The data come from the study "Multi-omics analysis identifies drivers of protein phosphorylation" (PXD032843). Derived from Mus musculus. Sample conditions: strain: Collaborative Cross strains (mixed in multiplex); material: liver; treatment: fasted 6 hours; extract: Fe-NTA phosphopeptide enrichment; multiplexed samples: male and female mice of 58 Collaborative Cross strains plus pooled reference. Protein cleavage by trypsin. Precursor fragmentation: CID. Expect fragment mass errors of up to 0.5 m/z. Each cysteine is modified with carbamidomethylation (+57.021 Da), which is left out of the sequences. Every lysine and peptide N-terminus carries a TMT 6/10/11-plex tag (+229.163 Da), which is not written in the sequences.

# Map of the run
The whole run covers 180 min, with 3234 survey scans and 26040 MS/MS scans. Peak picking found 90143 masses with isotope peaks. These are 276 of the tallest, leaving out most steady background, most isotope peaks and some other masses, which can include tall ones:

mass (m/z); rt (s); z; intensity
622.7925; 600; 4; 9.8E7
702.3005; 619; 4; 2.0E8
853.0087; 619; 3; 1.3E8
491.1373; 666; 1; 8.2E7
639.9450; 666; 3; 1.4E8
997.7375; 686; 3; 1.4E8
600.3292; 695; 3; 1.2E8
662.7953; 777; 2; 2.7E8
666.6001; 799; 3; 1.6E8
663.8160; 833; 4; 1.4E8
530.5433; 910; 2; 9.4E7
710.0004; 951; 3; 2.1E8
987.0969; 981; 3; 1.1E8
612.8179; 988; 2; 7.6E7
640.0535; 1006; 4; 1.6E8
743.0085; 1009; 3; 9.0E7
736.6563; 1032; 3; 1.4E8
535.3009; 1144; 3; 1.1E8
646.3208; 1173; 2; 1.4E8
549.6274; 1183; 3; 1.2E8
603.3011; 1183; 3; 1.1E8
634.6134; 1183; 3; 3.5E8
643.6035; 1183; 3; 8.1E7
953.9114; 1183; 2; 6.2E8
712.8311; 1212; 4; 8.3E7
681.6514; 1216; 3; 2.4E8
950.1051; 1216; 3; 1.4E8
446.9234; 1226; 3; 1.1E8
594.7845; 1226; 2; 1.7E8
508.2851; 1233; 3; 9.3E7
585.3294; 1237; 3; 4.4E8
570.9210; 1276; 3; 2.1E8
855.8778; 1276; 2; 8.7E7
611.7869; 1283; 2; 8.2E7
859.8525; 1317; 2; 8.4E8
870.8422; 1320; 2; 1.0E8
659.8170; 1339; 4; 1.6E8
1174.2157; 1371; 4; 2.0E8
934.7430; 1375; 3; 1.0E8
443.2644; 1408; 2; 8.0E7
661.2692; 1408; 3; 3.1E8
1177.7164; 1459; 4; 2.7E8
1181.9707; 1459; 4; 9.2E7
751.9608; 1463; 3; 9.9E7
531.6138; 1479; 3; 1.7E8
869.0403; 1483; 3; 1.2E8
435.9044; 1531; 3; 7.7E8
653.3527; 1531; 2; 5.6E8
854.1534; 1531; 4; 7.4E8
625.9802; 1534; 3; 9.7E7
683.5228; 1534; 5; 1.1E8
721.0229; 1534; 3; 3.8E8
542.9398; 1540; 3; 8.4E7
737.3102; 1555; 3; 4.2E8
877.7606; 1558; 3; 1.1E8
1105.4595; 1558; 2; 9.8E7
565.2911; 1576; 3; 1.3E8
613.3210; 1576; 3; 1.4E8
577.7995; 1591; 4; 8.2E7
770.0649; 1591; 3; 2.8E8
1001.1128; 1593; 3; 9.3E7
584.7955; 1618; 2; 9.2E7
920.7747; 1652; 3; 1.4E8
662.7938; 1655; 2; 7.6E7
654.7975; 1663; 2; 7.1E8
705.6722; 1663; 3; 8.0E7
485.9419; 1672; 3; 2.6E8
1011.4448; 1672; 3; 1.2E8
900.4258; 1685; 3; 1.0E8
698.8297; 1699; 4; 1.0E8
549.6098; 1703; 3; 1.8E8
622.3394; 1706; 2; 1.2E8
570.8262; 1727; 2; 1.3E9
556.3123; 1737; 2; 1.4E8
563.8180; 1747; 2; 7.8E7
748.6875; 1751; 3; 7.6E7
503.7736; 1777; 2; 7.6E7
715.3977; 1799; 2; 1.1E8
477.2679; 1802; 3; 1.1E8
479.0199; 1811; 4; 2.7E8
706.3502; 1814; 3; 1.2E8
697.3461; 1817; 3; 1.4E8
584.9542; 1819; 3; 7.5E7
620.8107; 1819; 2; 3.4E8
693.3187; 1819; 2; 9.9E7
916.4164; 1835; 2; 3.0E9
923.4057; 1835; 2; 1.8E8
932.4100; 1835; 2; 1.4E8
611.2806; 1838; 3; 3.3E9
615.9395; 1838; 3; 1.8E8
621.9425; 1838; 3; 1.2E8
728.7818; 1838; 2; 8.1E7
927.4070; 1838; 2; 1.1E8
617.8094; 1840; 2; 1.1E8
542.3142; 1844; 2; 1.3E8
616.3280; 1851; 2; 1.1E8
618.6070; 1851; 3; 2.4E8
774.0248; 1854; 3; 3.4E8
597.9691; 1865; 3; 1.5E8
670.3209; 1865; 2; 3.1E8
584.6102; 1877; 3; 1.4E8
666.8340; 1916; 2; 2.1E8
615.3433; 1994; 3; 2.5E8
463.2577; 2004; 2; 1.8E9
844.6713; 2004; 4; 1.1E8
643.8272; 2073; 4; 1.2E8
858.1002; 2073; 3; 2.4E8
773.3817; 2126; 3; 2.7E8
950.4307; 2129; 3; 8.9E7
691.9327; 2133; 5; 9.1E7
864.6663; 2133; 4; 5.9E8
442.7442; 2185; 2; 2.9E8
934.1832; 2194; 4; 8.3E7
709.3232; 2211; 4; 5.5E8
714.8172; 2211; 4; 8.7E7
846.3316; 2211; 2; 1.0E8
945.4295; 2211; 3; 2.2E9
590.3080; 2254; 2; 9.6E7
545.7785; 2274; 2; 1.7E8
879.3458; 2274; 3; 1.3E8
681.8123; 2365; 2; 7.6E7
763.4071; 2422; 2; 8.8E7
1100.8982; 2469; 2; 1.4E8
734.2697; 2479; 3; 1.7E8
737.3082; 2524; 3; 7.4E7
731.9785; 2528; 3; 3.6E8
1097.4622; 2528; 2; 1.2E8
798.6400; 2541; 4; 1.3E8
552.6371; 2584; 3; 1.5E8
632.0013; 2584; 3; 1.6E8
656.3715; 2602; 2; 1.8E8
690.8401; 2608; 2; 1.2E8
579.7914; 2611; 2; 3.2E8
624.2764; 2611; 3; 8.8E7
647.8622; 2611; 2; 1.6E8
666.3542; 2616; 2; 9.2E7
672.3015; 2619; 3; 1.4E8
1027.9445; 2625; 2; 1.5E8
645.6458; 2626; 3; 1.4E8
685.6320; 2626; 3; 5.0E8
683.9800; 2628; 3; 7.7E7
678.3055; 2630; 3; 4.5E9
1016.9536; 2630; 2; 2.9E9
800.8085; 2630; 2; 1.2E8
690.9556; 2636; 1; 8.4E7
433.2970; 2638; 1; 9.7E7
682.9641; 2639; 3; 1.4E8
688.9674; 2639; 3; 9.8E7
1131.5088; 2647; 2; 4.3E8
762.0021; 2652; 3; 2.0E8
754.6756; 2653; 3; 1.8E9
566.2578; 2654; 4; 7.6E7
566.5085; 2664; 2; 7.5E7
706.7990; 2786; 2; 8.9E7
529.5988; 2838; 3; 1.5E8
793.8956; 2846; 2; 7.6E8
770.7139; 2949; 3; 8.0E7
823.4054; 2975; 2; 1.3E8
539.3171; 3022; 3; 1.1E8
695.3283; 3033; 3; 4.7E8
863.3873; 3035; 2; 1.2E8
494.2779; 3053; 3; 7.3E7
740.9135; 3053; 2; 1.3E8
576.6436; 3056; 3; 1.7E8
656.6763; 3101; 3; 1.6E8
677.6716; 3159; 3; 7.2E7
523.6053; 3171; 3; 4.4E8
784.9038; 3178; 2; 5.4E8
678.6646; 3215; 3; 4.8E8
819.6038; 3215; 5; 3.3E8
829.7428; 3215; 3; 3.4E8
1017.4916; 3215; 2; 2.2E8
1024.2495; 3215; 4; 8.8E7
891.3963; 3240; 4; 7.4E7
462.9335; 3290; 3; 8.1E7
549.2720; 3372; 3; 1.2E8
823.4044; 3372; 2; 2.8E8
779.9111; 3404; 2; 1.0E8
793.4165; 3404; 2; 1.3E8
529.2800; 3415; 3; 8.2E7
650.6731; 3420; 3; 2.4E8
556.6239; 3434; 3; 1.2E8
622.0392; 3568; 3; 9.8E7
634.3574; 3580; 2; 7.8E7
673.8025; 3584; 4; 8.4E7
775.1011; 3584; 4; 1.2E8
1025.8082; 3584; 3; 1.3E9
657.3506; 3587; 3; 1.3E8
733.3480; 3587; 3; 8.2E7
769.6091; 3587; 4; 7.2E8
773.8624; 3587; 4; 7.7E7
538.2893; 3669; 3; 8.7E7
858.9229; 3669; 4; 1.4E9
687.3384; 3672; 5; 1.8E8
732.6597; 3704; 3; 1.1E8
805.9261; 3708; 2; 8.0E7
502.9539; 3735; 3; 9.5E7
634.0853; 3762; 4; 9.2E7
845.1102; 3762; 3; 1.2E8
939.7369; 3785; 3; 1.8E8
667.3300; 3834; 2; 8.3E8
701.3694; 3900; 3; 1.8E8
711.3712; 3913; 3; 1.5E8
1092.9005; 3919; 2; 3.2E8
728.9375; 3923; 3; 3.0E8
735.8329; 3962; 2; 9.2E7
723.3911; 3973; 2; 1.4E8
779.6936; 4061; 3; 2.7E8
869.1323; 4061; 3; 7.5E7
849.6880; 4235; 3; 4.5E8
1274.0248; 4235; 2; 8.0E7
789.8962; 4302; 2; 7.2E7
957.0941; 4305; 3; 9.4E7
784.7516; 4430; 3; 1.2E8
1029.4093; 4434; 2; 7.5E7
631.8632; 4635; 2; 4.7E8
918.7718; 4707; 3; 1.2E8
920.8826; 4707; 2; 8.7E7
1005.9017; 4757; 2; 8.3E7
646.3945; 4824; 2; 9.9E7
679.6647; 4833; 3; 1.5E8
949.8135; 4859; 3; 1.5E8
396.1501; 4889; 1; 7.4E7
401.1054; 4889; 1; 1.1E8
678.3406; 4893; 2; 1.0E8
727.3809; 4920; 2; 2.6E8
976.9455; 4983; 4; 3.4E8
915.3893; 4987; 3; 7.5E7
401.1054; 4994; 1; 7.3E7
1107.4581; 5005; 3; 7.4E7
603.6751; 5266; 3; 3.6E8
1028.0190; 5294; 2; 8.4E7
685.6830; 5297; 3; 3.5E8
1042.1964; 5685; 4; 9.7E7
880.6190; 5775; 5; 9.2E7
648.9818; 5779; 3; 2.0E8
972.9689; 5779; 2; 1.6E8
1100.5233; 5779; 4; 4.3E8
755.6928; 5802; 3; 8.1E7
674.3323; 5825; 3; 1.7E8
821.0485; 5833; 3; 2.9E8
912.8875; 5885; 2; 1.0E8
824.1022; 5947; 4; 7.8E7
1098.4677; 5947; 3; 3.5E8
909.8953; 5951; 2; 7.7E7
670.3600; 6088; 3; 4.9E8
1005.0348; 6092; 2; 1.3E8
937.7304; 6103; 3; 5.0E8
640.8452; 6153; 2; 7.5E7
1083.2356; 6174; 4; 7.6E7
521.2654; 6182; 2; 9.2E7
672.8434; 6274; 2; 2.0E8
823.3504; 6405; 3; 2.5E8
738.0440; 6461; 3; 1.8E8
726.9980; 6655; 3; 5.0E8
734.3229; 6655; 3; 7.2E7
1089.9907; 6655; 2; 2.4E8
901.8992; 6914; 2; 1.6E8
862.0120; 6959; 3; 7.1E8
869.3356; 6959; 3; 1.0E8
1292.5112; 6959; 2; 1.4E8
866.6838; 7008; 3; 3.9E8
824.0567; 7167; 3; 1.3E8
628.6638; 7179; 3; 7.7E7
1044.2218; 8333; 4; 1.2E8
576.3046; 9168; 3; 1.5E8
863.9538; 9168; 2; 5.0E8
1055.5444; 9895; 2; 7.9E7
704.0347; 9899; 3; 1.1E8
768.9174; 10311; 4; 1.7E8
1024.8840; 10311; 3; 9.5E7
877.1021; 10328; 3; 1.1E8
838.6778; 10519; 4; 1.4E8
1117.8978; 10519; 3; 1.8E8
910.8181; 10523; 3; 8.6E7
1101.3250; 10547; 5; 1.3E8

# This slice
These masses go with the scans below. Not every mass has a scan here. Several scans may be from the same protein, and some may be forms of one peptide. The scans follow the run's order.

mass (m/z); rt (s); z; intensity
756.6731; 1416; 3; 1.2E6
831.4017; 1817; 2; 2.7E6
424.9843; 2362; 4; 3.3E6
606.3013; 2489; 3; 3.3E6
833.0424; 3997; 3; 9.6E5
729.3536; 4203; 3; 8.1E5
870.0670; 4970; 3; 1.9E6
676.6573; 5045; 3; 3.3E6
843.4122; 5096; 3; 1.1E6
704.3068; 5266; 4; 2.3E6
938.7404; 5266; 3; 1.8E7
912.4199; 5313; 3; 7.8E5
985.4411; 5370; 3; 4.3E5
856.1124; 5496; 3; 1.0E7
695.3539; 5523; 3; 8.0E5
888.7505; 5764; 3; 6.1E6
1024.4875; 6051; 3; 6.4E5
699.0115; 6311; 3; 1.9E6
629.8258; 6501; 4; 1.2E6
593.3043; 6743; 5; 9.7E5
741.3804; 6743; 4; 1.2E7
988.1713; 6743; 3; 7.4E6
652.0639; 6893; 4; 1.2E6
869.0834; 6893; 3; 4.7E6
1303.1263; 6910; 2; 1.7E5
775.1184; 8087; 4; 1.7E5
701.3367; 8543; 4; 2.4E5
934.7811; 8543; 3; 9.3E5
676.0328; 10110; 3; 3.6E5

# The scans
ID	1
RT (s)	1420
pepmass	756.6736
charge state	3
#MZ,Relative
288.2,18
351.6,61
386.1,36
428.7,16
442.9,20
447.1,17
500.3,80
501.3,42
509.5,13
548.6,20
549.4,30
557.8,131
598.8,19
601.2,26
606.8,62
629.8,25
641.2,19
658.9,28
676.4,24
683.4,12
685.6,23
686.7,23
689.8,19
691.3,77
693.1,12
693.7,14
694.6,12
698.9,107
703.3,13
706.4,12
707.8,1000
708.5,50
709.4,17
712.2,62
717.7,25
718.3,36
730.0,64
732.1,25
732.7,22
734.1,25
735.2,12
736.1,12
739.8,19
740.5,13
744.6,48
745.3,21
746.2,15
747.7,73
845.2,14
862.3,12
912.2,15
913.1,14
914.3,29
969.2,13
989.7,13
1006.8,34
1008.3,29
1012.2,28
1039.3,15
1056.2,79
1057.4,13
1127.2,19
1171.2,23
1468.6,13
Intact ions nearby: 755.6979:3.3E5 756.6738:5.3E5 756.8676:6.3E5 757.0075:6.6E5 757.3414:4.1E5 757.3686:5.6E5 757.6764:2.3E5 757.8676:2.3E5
Putative peptide: KDS(ph)LDDSGSCMSGSQR, very high
Explained peaks:
b3-H3PO4^2: 386.1
b4-H3PO4^2: 442.9
b5-H3PO4^2: 500.3
b5^2: 549.4
b6-H3PO4^2: 557.8
b7-H3PO4^2: 601.2
b6^2: 606.8
b8-H3PO4^2: 629.8
y13-H2O^2: 691.3
b15^3: 698.9
y10: 1056.2
y10 iso1: 1057.4
y14-H3PO4: 1468.6

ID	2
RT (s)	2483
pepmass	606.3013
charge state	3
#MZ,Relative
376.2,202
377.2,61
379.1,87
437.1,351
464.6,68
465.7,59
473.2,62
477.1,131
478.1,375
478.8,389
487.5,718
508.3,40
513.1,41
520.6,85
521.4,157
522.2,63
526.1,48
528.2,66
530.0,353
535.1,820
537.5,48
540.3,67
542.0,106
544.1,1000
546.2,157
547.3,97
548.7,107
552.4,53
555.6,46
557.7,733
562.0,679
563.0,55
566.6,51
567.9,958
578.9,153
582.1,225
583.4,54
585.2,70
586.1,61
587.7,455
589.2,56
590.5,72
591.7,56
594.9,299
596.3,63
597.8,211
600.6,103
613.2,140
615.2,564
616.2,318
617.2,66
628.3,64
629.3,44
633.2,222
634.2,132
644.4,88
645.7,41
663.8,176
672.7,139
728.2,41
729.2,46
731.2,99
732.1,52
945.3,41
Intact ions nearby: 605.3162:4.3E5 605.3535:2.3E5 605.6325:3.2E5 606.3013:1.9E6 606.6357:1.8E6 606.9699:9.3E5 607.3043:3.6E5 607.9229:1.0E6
Putative peptide: NFHEDTLSS(ph)TK, moderate / NFHEDTLSST(ph)K, very low
Explained peaks, taking the likeliest candidate:
y1: 376.2
y1 iso1: 377.2
b4^2: 379.1
b5^2: 437.1
y2: 477.1
b6^2: 487.5
b7^2: 544.1
y3-H3PO4 or y8-H3PO4^2: 546.2
b8^2: 587.7
precursor-H2O^3: 600.6
b3: 628.3
y4-H3PO4: 633.2
y3: 644.4
y9^2: 663.8
b10-H3PO4^2: 672.7
y4: 731.2
y4 iso1: 732.1

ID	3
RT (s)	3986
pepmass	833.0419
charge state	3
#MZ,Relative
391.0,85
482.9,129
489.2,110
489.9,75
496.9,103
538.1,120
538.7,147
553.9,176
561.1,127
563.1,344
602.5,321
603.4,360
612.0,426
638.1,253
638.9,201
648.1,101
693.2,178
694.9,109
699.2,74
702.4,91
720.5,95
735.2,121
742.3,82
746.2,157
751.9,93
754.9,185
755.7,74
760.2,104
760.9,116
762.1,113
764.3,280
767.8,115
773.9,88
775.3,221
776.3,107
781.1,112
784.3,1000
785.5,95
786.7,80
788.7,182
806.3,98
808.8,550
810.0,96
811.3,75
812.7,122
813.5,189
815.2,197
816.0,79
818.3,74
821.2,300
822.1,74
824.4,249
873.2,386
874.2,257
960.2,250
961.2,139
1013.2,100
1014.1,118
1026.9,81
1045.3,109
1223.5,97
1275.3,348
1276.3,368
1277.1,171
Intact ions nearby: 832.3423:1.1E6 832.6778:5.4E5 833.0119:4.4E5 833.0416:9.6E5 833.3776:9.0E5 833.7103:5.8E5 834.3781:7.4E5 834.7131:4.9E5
Putative peptide: RYS(ph)YLTEPSMSPQSPCER, moderate / RYSYLT(ph)EPSMSPQSPCER, very low / RY(ph)SYLTEPSMSPQSPCER, very low / RYSY(ph)LTEPSMSPQSPCER, very low
Explained peaks, taking the likeliest candidate:
b4-H3PO4^2: 391.0
b5^2: 496.9
y4: 561.1
b7-H3PO4^2: 563.1
b7^2: 612.0
y11^2: 638.1
y5: 648.1
b3-NH3: 699.2
b10-H3PO4^2: 720.5
b10-H2O^2: 760.2
b11^2 or b12-H3PO4^2: 812.7
y7: 873.2
y7 iso1: 874.2
y8: 960.2
y8 iso1: 961.2
y11: 1275.3

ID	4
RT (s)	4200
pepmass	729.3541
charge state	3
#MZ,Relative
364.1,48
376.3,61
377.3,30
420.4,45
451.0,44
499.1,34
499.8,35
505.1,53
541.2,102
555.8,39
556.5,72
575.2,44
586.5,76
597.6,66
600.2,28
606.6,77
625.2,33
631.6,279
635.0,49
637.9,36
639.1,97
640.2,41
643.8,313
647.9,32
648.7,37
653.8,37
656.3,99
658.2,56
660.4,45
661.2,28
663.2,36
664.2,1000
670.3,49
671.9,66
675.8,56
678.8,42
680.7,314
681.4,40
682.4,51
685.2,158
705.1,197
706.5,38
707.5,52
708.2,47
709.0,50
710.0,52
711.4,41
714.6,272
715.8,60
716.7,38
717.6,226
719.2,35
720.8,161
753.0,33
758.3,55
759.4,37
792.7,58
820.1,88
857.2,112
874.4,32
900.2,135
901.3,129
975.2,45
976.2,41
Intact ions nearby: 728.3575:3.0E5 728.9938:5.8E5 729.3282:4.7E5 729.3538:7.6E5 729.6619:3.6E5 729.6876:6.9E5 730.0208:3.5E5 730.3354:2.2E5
Putative peptide: AHADEFPLTTDSS(ph)EK, moderate / AHADEFPLTTDS(ph)SEK, very low
Explained peaks, taking the likeliest candidate:
y2: 505.1
y9^2: 643.8
y4-H3PO4: 661.2
b11-H2O^2: 705.1
b11^2: 714.6
y10^2: 717.6
y5-NH3 or b14-H3PO4^2: 857.2
b6: 900.2
y6: 975.2

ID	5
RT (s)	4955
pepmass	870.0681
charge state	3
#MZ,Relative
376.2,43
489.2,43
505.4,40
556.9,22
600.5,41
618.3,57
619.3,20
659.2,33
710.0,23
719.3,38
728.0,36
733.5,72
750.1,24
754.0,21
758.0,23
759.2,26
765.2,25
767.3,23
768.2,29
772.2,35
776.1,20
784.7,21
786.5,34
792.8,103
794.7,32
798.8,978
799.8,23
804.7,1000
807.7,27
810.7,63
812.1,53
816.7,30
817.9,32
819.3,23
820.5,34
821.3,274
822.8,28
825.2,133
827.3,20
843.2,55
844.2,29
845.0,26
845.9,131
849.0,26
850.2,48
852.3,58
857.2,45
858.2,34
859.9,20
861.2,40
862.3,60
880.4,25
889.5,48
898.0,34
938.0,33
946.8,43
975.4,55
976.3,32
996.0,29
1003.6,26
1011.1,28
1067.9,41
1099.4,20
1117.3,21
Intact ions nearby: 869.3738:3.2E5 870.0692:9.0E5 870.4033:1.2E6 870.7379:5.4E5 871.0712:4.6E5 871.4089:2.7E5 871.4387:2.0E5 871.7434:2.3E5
Putative peptide: GSDAVS(ph)ETS(ph)SVSHIEDLEK, very low / GSDAVS(ph)ETSS(ph)VSHIEDLEK, very low / GSDAVS(ph)ETSSVS(ph)HIEDLEK, very low / GSDAVS(ph)ET(ph)SSVSHIEDLEK, very low
Explained peaks, taking the likeliest candidate:
y1: 376.2
b3: 489.2
y3: 618.3
y3 iso1: 619.3
b5: 659.2
b14-H3PO4^2: 825.2
b15-H3PO4^2: 889.5
b16-H3PO4^2: 946.8
b17-H3PO4^2: 1003.6
b18-H3PO4^2: 1067.9

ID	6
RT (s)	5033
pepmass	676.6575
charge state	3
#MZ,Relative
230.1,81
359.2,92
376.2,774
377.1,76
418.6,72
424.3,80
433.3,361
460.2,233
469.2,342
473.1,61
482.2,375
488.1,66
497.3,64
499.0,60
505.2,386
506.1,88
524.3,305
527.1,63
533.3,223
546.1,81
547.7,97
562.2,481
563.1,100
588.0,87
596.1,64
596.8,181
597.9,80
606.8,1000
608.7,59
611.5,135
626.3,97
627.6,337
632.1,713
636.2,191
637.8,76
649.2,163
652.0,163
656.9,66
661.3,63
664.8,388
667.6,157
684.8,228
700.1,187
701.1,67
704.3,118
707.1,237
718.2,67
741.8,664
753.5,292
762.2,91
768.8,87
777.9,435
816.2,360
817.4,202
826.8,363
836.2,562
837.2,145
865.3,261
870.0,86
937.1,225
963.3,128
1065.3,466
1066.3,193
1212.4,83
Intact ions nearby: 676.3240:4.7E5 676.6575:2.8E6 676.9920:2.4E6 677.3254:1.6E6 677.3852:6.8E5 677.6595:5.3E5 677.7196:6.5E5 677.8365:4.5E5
Putative peptide: QFMAETQFS(ph)SGEK, moderate / QFMAETQFSS(ph)GEK, very low
Explained peaks, taking the likeliest candidate:
y1: 376.2
y1 iso1: 377.1
b5^2: 418.6
y6-H3PO4^2: 433.3
b6-H2O^2: 460.2
b6^2: 469.2
y6-H2O^2: 473.1
y6^2: 482.2
y7-H3PO4^2: 497.3
y2: 505.2
y2 iso1: 506.1
b7-H2O^2: 524.3
b7^2: 533.3
y7^2: 546.1
y8-H3PO4^2: 547.7
y3: 562.2
y3 iso1: 563.1
y8^2: 596.8
b8^2: 606.8
b3: 636.2
y4: 649.2
y9^2: 661.3
b10-H3PO4^2: 684.8
b4: 707.1
y5-H3PO4: 718.2
y11^2 or b11^2: 762.2
b12-H3PO4^2: 777.9
y5: 816.2
y5 iso1: 817.4
b12^2: 826.8
b5 or y12^2: 836.2
y6-H3PO4: 865.3
b6: 937.1
y6: 963.3
b7: 1065.3
b7 iso1: 1066.3
b8: 1212.4

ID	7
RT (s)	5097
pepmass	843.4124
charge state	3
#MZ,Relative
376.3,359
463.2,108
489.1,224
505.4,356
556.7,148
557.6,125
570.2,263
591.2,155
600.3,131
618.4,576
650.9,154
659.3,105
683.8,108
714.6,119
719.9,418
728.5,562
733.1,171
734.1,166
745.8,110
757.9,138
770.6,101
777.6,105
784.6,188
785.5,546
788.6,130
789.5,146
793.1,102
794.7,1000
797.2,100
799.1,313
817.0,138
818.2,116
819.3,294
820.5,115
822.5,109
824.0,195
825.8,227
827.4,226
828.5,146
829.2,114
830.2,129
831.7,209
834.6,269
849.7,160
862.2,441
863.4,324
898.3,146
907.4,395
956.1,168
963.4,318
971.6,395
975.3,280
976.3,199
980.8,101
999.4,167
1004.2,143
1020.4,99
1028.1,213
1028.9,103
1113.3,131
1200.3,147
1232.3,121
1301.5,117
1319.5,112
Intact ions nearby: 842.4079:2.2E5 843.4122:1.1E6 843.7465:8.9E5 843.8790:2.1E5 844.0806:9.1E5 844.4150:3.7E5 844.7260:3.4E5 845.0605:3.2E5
Putative peptide: GSDAVSETSSVS(ph)HIEDLEK, very low / GSDAVSETSS(ph)VSHIEDLEK, very low / GSDAVSETS(ph)SVSHIEDLEK, very low
Explained peaks, taking the likeliest candidate:
y1: 376.3
b3: 489.1
y2: 505.4
y7^2: 556.7
y3-H2O: 600.3
y3: 618.4
b5: 659.3
b13-H3PO4^2: 728.5
y4 or y10^2: 733.1
b13^2: 777.6
y12^2: 827.4
y5: 862.2
b15^2: 898.3
b16-H3PO4^2: 907.4
b16^2: 956.1
b17-H3PO4^2: 963.4
y16-H3PO4^2: 971.6
y6: 975.3
y16^2: 1020.4
b18-H3PO4^2: 1028.1

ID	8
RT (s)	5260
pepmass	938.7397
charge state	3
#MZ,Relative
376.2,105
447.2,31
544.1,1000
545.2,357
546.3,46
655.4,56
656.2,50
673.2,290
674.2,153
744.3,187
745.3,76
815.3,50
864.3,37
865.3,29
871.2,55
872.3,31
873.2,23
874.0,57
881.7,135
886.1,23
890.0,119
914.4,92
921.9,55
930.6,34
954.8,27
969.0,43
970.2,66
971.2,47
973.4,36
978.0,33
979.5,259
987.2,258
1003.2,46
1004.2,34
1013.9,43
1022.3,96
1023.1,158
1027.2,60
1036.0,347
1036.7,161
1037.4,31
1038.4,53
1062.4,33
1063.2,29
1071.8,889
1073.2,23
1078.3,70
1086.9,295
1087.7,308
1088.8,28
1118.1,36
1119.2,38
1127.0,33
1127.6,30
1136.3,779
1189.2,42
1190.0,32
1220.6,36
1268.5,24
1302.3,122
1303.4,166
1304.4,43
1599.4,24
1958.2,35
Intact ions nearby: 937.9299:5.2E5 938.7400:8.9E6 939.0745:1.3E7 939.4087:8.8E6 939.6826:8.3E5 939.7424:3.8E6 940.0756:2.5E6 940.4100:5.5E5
Putative peptide: YAGS(ph)GEEDALS(ph)EEDDLAEPAK, very high
Explained peaks:
y1: 376.2
y2: 447.2
y3: 544.1
y3 iso1: 545.2
y4-H2O: 655.4
y4 or y10^2: 673.2
y5: 744.3
b13-H3PO4^2: 815.3
b13^2: 864.3
b15-H2O^2: 970.2
b15^2: 979.5
b16-H3PO4^2: 987.2
b7: 1003.2
b7 iso1: 1004.2
b17-H3PO4^2: 1022.3
b16^2: 1036.0
b17-H2O^2: 1062.4
b17^2: 1071.8
b18-H3PO4^2: 1086.9
y8: 1087.7
y8 iso1: 1088.8
b8: 1118.1
b18^2: 1136.3
b9: 1189.2
b9 iso1: 1190.0
b10: 1302.3

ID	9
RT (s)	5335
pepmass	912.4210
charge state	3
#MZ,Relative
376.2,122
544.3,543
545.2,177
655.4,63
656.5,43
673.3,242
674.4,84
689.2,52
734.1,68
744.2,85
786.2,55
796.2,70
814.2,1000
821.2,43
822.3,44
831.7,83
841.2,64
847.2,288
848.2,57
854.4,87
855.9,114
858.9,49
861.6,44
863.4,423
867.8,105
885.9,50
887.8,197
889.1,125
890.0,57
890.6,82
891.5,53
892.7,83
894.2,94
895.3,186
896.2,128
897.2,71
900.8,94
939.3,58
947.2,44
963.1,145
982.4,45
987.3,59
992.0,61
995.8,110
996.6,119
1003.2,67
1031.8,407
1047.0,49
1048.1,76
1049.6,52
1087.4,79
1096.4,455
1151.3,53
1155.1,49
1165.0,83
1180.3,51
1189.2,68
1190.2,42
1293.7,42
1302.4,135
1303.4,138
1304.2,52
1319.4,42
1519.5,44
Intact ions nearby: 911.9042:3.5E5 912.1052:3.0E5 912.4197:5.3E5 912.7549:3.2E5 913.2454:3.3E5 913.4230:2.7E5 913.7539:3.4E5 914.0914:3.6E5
Putative peptide: YAGS(ph)GEEDALSEEDDLAEPAK with an M+1 precursor, moderate / YAGSGEEDALS(ph)EEDDLAEPAK with an M+1 precursor, very low
Explained peaks, taking the likeliest candidate:
y1: 376.2
y3: 544.3
y3 iso1: 545.2
y4-H2O: 655.4
y4: 673.3
y4 iso1: 674.4
b15-H3PO4^2: 890.6
b15^2: 939.3
b17-H3PO4^2: 982.4
b16^2 or y16^2: 995.8
b7: 1003.2
b17^2: 1031.8
b18-H3PO4^2: 1047.0
b18^2: 1096.4
b10: 1302.4
b10 iso1: 1303.4

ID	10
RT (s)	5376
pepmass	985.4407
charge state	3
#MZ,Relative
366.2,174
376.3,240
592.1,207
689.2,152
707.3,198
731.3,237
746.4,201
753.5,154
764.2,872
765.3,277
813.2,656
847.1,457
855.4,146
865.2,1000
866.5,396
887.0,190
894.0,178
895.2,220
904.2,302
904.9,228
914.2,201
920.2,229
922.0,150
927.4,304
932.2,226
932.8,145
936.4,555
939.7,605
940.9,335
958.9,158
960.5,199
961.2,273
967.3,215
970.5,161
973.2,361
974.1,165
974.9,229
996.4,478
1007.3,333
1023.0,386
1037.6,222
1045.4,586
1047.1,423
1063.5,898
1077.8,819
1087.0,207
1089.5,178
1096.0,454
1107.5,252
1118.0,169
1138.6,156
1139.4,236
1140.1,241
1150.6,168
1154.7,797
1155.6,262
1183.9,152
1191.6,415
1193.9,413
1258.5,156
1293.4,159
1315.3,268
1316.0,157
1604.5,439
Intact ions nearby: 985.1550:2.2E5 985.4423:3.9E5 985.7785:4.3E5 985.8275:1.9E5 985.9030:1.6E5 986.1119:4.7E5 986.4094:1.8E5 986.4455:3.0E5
Putative peptide: LSDGEYIS(ph)DGEEGEDAITGDTDK, high
Explained peaks:
b5^2: 366.2
y1: 376.3
y3: 592.1
b11-H3PO4^2 or y4-H2O: 689.2
y4: 707.3
b5: 731.3
y5: 764.2
y5 iso1: 765.3
y6: 865.2
b15-H3PO4^2: 904.2
b16-H3PO4^2: 939.7
y16^2: 974.9
b17-H3PO4^2: 996.4
b7: 1007.3
b17^2: 1045.4
b18-H3PO4^2: 1047.1
y18-H3PO4^2: 1063.5
b18-H2O^2: 1087.0
b18^2: 1096.0
y10: 1293.4
b12: 1604.5

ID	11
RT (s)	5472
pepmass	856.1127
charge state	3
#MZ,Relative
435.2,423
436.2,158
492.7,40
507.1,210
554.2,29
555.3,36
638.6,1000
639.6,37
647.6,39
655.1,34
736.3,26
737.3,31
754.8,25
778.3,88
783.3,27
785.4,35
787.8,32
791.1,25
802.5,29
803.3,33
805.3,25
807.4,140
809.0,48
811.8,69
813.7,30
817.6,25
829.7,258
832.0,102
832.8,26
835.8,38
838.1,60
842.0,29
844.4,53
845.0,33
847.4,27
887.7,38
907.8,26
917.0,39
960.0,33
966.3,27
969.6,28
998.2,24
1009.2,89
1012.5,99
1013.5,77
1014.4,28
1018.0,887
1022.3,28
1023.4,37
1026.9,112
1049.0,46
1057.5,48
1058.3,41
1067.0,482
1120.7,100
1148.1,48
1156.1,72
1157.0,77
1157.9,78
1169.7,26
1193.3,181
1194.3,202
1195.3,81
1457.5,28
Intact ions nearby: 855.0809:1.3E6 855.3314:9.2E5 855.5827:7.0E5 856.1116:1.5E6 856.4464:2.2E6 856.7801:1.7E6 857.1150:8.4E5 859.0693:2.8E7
Putative peptide: PNLTKPPS(ph)PVTCVSDPYR, very high
Explained peaks:
y3: 435.2
y3 iso1: 436.2
b5^2: 507.1
b3: 554.2
b8-H3PO4^2: 638.6
y13^2: 778.3
b10^2: 785.4
b14-H3PO4^2: 960.0
b14^2: 1009.2
b5: 1012.5
b5 iso1: 1013.5
b15-H3PO4^2: 1018.0
b15^2: 1067.0
y17^2: 1120.7
y10: 1193.3
y12: 1457.5

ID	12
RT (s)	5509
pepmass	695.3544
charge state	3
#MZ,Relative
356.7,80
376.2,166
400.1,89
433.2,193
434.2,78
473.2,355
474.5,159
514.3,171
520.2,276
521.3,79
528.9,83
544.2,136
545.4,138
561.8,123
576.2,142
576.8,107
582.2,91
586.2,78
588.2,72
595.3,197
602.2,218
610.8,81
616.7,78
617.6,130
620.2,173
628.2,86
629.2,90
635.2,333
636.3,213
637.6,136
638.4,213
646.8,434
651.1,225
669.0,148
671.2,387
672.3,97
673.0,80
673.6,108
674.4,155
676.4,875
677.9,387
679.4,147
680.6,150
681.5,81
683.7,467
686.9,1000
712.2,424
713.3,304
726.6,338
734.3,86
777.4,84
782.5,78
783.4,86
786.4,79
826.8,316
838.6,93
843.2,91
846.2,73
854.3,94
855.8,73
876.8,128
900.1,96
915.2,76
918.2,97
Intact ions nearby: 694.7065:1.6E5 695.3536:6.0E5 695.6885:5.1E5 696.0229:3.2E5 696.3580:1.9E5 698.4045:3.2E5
Putative peptide: AVNPTPSS(ph)WSLDSGK, low / AVNPTPSSWS(ph)LDSGK, very low / AVNPTPS(ph)SWSLDSGK, very low
Explained peaks, taking the likeliest candidate:
b5^2: 356.7
y1: 376.2
b2: 400.1
y2: 433.2
y2 iso1: 434.2
b3: 514.3
y3: 520.2
y3 iso1: 521.3
b9-H3PO4^2: 576.2
y4: 635.2
y9^2: 638.4
b10^2: 669.0
b11-H3PO4^2: 676.4
y10^2: 686.9
b5: 712.2
y12^2: 786.4
b13^2: 826.8

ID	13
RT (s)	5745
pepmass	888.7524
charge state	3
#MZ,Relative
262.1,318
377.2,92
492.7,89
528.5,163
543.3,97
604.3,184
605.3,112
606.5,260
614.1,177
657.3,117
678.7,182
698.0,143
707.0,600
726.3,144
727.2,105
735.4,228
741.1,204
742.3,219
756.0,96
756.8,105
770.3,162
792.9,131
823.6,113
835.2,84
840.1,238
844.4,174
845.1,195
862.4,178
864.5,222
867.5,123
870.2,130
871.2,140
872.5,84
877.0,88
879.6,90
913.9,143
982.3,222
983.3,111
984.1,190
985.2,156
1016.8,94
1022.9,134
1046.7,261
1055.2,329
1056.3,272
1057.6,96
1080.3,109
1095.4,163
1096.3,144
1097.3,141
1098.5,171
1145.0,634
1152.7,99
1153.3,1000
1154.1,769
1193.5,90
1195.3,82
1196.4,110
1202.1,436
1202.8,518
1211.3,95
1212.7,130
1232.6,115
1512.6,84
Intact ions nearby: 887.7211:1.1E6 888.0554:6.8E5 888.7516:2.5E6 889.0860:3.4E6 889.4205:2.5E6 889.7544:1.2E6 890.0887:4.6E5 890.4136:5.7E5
Putative peptide: LSINLT(ph)EDEEGVANEHQVDSR, very high
Explained peaks:
y2: 262.1
y8^2: 492.7
b3: 543.3
y5: 604.3
y11^2: 606.5
b4: 657.3
b11-H3PO4^2: 707.0
y13^2: 735.4
y6: 741.1
b11^2 or b12-H3PO4^2: 756.0
b5: 770.3
y14^2: 792.9
y7: 870.2
b7-H3PO4 or b16-H3PO4^2: 982.3
y8: 984.1
y9: 1055.2
y9 iso1: 1056.3
b7: 1080.3
b18-H3PO4^2 or b17^2: 1095.4
b18^2: 1145.0
b19-H3PO4^2: 1153.3
b8: 1195.3
b20-H3PO4^2: 1196.4
b19^2: 1202.1
y11: 1211.3

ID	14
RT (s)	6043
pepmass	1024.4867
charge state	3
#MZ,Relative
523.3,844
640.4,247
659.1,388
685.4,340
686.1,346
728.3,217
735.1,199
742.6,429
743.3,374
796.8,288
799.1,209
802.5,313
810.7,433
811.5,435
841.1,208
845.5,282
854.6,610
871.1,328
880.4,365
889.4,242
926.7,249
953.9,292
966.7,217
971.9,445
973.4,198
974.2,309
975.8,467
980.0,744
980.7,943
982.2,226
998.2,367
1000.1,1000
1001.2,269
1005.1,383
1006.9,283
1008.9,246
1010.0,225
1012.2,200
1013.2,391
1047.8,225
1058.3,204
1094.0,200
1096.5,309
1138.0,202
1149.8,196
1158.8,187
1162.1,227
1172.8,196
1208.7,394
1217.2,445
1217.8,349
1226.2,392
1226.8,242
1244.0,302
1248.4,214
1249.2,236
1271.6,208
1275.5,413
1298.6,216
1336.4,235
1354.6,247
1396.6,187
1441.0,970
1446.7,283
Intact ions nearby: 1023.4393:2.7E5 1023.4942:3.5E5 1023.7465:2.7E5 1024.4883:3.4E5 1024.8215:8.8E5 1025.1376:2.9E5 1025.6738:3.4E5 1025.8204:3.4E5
Putative peptide: NTVDLVTTCHIHS(ph)SSDDEIDFK, low / NTVDLVTTCHIHSSS(ph)DDEIDFK, very low / NTVDLVTTCHIHSS(ph)SDDEIDFK, very low
Explained peaks, taking the likeliest candidate:
y2: 523.3
b4: 659.1
b11^2: 742.6
b12^2: 810.7
b13-H3PO4^2: 845.5
y5: 880.4
y14^2: 1000.1
b17^2: 1096.5
b19^2: 1217.2
b20-H3PO4^2: 1226.2
b20^2: 1275.5

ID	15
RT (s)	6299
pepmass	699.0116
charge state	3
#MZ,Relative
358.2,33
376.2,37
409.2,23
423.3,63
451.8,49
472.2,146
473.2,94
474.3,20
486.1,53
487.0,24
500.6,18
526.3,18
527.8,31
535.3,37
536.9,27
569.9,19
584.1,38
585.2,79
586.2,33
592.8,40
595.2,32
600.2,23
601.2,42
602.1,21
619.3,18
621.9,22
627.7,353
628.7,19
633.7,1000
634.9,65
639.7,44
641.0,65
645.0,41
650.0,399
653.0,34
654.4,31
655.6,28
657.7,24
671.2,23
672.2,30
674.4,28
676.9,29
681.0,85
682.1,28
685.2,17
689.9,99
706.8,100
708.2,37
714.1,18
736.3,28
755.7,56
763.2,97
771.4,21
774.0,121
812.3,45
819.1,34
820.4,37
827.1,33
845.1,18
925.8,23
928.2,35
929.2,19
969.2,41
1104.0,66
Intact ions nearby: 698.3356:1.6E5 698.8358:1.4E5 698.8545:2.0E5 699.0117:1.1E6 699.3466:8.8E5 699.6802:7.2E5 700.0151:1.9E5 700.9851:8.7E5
Putative peptide: QPAS(ph)LHGS(ph)TELLPLSR, high
Explained peaks:
b6-H3PO4^2: 423.3
b7-H3PO4^2: 451.8
y4 or b6^2: 472.2
b3: 526.3
y10-H3PO4^2: 527.8
b8-H3PO4^2: 535.3
b9^2: 634.9
b10-H3PO4^2: 650.0
y12-H3PO4^2: 653.0
b11-H3PO4^2: 706.8
b12-H3PO4^2: 763.2

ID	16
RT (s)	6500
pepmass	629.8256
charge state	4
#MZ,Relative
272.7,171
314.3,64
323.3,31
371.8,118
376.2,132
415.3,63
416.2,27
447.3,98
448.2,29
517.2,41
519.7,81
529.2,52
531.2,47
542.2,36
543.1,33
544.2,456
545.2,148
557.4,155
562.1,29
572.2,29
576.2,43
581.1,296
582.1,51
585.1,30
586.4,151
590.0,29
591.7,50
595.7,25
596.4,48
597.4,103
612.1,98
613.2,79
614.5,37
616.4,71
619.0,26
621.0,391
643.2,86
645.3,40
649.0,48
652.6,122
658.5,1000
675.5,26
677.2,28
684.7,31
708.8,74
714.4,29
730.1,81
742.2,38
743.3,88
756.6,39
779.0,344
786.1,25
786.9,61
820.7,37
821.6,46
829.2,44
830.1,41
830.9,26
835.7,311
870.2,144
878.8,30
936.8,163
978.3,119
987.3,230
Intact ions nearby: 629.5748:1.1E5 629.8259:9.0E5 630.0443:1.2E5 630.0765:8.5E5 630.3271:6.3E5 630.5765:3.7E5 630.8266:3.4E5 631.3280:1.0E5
Putative peptide: TRPGSFQSLS(ph)DALSDTPAK, low / TRPGSFQS(ph)LSDALSDTPAK, very low / TRPGS(ph)FQSLSDALSDTPAK, very low
Explained peaks, taking the likeliest candidate:
y3^2: 272.7
y1: 376.2
y2: 447.3
y2 iso1: 448.2
y3: 544.2
y3 iso1: 545.2
y4: 645.3
b12-H3PO4^2: 730.1
b11^2 or y5-NH3: 743.3
b12^2: 779.0
y13^2: 821.6
b13^2: 835.7
b15^2: 936.8
b16^2: 987.3

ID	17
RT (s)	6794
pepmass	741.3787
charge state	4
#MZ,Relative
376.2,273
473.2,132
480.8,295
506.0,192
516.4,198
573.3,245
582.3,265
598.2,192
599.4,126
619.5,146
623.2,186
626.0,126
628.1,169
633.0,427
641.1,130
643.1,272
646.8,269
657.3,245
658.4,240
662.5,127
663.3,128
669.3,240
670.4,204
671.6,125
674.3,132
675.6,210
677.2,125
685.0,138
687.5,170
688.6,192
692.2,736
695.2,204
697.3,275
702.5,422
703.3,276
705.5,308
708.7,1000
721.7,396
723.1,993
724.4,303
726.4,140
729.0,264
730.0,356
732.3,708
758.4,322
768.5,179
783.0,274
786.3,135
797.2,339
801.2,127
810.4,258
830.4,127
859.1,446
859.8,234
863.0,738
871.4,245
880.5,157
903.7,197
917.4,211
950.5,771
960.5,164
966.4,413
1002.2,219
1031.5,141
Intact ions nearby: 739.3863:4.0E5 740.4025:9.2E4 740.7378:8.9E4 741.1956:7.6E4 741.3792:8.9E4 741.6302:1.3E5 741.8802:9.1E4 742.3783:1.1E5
Putative peptide: AALLAQYADVT(ph)DEEDEADKK, very high
Explained peaks:
y1: 376.2
b5: 669.3
b7: 960.5
y12^2: 966.4
y13^2: 1002.2

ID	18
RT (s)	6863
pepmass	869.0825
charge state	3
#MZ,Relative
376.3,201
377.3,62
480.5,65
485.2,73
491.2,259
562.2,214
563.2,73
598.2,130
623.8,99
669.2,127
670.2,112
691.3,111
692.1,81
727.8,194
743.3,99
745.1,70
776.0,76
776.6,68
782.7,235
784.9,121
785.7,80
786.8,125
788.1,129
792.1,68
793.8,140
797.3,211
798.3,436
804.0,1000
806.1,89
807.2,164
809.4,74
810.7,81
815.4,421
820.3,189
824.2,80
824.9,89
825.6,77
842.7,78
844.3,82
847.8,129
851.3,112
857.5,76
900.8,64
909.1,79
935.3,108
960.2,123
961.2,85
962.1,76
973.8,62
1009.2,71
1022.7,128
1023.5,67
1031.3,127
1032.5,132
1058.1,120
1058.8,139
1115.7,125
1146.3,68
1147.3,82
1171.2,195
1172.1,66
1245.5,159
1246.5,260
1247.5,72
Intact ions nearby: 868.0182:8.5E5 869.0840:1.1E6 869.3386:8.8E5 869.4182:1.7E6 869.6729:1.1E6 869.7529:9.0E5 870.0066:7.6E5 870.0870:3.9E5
Putative peptide: AALLAQYADVT(ph)DEEDEADK, very high
Explained peaks:
y1: 376.3
y1 iso1: 377.3
b3: 485.2
y2: 491.2
y3: 562.2
y3 iso1: 563.2
b4: 598.2
b5: 669.2
y4: 691.3
b13-H3PO4^2: 786.8
y5-H2O or y11^2: 788.1
b6: 797.3
y5: 806.1
b14-H3PO4^2: 851.3
y6: 935.3
b16^2: 1022.7
b8: 1031.3
b17^2: 1058.1
b18^2: 1115.7
b9: 1146.3
b10: 1245.5

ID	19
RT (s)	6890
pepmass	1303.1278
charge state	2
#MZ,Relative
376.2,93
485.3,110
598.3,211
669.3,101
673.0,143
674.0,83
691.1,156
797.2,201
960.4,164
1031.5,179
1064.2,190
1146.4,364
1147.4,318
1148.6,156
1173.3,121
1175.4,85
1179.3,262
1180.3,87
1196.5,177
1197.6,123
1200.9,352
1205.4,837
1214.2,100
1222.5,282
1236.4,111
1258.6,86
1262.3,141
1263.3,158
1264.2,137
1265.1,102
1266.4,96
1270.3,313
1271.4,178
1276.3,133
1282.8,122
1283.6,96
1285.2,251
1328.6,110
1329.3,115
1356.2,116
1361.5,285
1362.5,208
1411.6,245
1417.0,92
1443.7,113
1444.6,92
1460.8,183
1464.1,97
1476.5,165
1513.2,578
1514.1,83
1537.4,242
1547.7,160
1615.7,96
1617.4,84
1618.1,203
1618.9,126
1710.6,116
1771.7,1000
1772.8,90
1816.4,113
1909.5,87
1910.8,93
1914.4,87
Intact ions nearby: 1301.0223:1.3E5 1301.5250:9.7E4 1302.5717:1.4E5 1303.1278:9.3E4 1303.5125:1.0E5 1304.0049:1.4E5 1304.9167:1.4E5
Same neutral mass as scan 18, at another charge and at about the same time. Shared peaks include that scan's b3, b4, b5, b6, b8, b9, y1 and y4.
Putative peptide: AALLAQYADVT(ph)DEEDEADK, very high
Explained peaks:
y1: 376.2
b3: 485.3
b4: 598.3
b5: 669.3
y4: 691.1
b6: 797.2
b7: 960.4
b8: 1031.5
y7: 1064.2
b9: 1146.4
b9 iso1: 1147.4
y8: 1179.3
y8 iso1: 1180.3
y9-H3PO4: 1262.3
b11-H3PO4: 1328.6
y10-H3PO4: 1361.5
y10-H3PO4 iso1: 1362.5
b12-H3PO4: 1443.7
b12-H3PO4 iso1: 1444.6
y11-H3PO4: 1476.5
y13-H3PO4: 1710.6
a14: 1771.7
y15-H3PO4: 1909.5

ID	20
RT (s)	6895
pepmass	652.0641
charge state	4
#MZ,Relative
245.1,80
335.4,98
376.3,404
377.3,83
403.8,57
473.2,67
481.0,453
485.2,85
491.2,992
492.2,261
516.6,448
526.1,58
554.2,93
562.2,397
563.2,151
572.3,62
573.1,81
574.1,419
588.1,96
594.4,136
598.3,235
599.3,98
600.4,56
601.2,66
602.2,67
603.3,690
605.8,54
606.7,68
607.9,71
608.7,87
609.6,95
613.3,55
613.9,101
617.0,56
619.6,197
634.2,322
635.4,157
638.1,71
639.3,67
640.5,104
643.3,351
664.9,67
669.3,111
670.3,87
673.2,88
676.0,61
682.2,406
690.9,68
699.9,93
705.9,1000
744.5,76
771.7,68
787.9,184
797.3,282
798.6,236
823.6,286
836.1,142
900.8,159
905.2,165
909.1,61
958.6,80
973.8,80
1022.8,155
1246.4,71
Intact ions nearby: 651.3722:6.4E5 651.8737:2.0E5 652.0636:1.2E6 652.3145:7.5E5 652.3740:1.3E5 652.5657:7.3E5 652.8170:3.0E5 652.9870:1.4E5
The same neutral mass as scan 18, at another charge. The peaks in common include scan 18's b3, b4, b5, b6, b16^2, y1, y2 and y3.
Putative peptide: AALLAQYADVT(ph)DEEDEADK, very high
Explained peaks:
b5^2: 335.4
y1: 376.3
y1 iso1: 377.3
y5^2: 403.8
y2-H2O: 473.2
b7^2: 481.0
b3: 485.2
y2: 491.2
y2 iso1: 492.2
y3: 562.2
y3 iso1: 563.2
b9^2: 574.1
b4: 598.3
b4 iso1: 599.3
b11-H3PO4^2: 664.9
b5: 669.3
y4-H2O: 673.2
y11^2: 787.9
b6: 797.3
y12^2: 823.6
b13^2: 836.1
b14^2: 900.8
y13^2: 905.2
b15-H3PO4^2: 909.1
b16-H3PO4^2: 973.8
b16^2: 1022.8

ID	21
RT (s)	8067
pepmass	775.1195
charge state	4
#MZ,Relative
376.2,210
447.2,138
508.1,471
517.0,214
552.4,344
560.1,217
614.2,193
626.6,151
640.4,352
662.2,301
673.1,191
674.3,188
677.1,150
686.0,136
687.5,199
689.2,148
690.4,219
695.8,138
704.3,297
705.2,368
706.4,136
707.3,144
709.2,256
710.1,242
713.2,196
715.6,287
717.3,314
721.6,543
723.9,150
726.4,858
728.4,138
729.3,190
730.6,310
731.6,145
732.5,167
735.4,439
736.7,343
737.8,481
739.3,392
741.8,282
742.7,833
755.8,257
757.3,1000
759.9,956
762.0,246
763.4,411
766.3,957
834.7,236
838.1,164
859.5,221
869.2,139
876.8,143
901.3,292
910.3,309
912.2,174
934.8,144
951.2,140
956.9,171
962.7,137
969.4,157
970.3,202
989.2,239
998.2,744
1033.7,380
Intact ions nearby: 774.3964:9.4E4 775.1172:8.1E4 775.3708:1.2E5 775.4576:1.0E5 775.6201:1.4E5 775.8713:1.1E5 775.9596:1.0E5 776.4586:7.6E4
Putative peptide: AELAMSSLAGWQNETPSGSLES(ph)PAQAR, high
Explained peaks:
b4: 614.2
y12^2: 640.4
y6: 709.2
b14^2: 859.5
y16^2: 876.8
b15^2: 910.3
y17^2: 969.4
y18^2: 998.2
y19^2: 1033.7

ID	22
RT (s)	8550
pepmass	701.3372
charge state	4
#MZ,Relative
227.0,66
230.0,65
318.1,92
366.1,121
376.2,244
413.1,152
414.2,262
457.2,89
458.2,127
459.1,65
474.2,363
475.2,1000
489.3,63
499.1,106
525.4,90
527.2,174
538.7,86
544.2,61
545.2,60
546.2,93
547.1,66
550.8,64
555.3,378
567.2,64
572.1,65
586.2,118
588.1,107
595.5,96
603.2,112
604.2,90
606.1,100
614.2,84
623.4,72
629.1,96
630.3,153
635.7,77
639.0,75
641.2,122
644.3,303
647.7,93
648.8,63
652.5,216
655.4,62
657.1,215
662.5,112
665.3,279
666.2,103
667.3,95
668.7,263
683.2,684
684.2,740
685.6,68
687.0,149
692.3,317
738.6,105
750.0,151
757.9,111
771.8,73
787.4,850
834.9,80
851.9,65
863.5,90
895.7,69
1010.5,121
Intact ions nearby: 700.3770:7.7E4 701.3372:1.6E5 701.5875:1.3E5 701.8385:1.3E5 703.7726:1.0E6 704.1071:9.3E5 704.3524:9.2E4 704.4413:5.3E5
Putative peptide: LVLPMDDSEPALNSLDDTRHS(ph)PA, high / LVLPMDDSEPALNSLDDT(ph)RHSPA, very low / LVLPMDDSEPALNS(ph)LDDTRHSPA, very low
Explained peaks, taking the likeliest candidate:
y14^3: 525.4
y9^2: 546.2
b3: 555.3
b4: 652.5
y14-H3PO4^2 or y13^2: 738.6
y14^2: 787.4
y15^2: 851.9
y7: 863.5
y16^2: 895.7
y18^2: 1010.5

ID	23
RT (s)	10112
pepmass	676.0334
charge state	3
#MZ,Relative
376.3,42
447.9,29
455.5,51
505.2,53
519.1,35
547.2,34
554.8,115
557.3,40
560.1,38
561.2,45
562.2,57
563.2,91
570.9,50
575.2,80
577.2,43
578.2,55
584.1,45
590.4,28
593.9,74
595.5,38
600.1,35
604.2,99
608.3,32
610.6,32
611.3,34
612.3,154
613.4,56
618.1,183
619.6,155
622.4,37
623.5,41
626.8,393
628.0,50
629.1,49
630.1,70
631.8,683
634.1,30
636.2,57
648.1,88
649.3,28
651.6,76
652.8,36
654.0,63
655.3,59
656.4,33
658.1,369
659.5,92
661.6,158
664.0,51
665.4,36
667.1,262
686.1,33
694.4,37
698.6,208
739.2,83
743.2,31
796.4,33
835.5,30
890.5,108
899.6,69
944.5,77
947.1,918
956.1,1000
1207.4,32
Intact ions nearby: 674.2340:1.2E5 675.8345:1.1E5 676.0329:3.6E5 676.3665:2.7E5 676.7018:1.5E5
Putative peptide: IQDPLLQAVT(ph)PNPTLP, low / IQDPLLQAVTPNPT(ph)LP, very low
Explained peaks, taking the likeliest candidate:
b8^2: 554.8
b9^2: 604.2
b4-H2O: 665.4
b5: 796.4
b14-H2O^2: 890.5
b15-H2O^2: 947.1
b15^2: 956.1

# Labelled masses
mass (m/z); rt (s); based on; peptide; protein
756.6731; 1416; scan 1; KDS(ph)LDDSGSCMSGSQR; Adra1b
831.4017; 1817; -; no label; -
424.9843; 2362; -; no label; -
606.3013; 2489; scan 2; NFHEDTLSS(ph)TK (site uncertain); Adra1b
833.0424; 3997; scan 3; RYS(ph)YLTEPSMSPQSPCER (site uncertain); Ank3
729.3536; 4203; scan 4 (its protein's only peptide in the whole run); AHADEFPLTTDSS(ph)EK (site uncertain); Steap4 (rests on one peptide)
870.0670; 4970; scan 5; GSDAVS(ph)ETS(ph)SVSHIEDLEK (only a guess); Pdxdc1, if the peptide is right
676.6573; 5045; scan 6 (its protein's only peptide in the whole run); QFMAETQFS(ph)SGEK (site uncertain); Caprin1 (rests on one peptide)
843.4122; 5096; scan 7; GSDAVSETSSVS(ph)HIEDLEK (site uncertain); Pdxdc1
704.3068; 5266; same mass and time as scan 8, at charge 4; YAGS(ph)GEEDALS(ph)EEDDLAEPAK; Tut7
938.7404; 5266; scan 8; YAGS(ph)GEEDALS(ph)EEDDLAEPAK; Tut7
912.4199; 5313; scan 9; YAGS(ph)GEEDALSEEDDLAEPAK with an M+1 precursor (site uncertain); Tut7
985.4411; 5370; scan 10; LSDGEYIS(ph)DGEEGEDAITGDTDK; a variant or close relative of Ank3
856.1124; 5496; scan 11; PNLTKPPS(ph)PVTCVSDPYR; Tut7
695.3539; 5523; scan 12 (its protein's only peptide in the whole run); AVNPTPSS(ph)WSLDSGK (site uncertain); Dock4 (rests on one peptide)
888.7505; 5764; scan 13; LSINLT(ph)EDEEGVANEHQVDSR; Tut7
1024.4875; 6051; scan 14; NTVDLVTTCHIHS(ph)SSDDEIDFK (site uncertain); Ppp6r3
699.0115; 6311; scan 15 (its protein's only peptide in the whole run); QPAS(ph)LHGS(ph)TELLPLSR; Rabep2 (rests on one peptide)
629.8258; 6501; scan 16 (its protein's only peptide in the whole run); TRPGSFQSLS(ph)DALSDTPAK (site uncertain); Vipas39 (rests on one peptide)
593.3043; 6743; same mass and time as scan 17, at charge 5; AALLAQYADVT(ph)DEEDEADKK; Ccdc43
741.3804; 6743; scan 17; AALLAQYADVT(ph)DEEDEADKK; Ccdc43
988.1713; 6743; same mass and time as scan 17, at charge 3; AALLAQYADVT(ph)DEEDEADKK; Ccdc43
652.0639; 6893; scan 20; AALLAQYADVT(ph)DEEDEADK; Ccdc43
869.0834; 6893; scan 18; AALLAQYADVT(ph)DEEDEADK; Ccdc43
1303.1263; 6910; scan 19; AALLAQYADVT(ph)DEEDEADK; Ccdc43
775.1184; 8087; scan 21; AELAMSSLAGWQNETPSGSLES(ph)PAQAR; Ank3
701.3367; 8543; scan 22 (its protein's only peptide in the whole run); LVLPMDDSEPALNSLDDTRHS(ph)PA (site uncertain); Slc9a6 (rests on one peptide)
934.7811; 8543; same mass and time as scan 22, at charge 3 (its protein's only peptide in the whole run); LVLPMDDSEPALNSLDDTRHS(ph)PA (site uncertain); Slc9a6 (rests on one peptide)
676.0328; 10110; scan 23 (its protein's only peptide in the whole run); IQDPLLQAVT(ph)PNPTLP (only a guess); Mettl1, if the peptide is right (rests on one peptide)

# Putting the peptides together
- Scans 1 and 2: 2 peptides of Alpha-1B adrenergic receptor (Adra1b, P97717). These scans cover residues 258-268 and 401-416 of its 514 residues.
- Scans 3, 10 and 21: 3 peptides of Ankyrin-3 (Ank3, G5E8K5) or of its close relatives.
- Scans 8, 9, 11 and 13: 3 peptides of Terminal uridylyltransferase 7 (Tut7, Q5BLK4). These scans cover residues 638-655 and 860-901 of its 1491 residues.
- Scans 17, 18, 19 and 20: 2 peptides of Coiled-coil domain-containing protein 43 (Ccdc43, Q9CR29). These scans cover residues 127-146 of its 222 residues.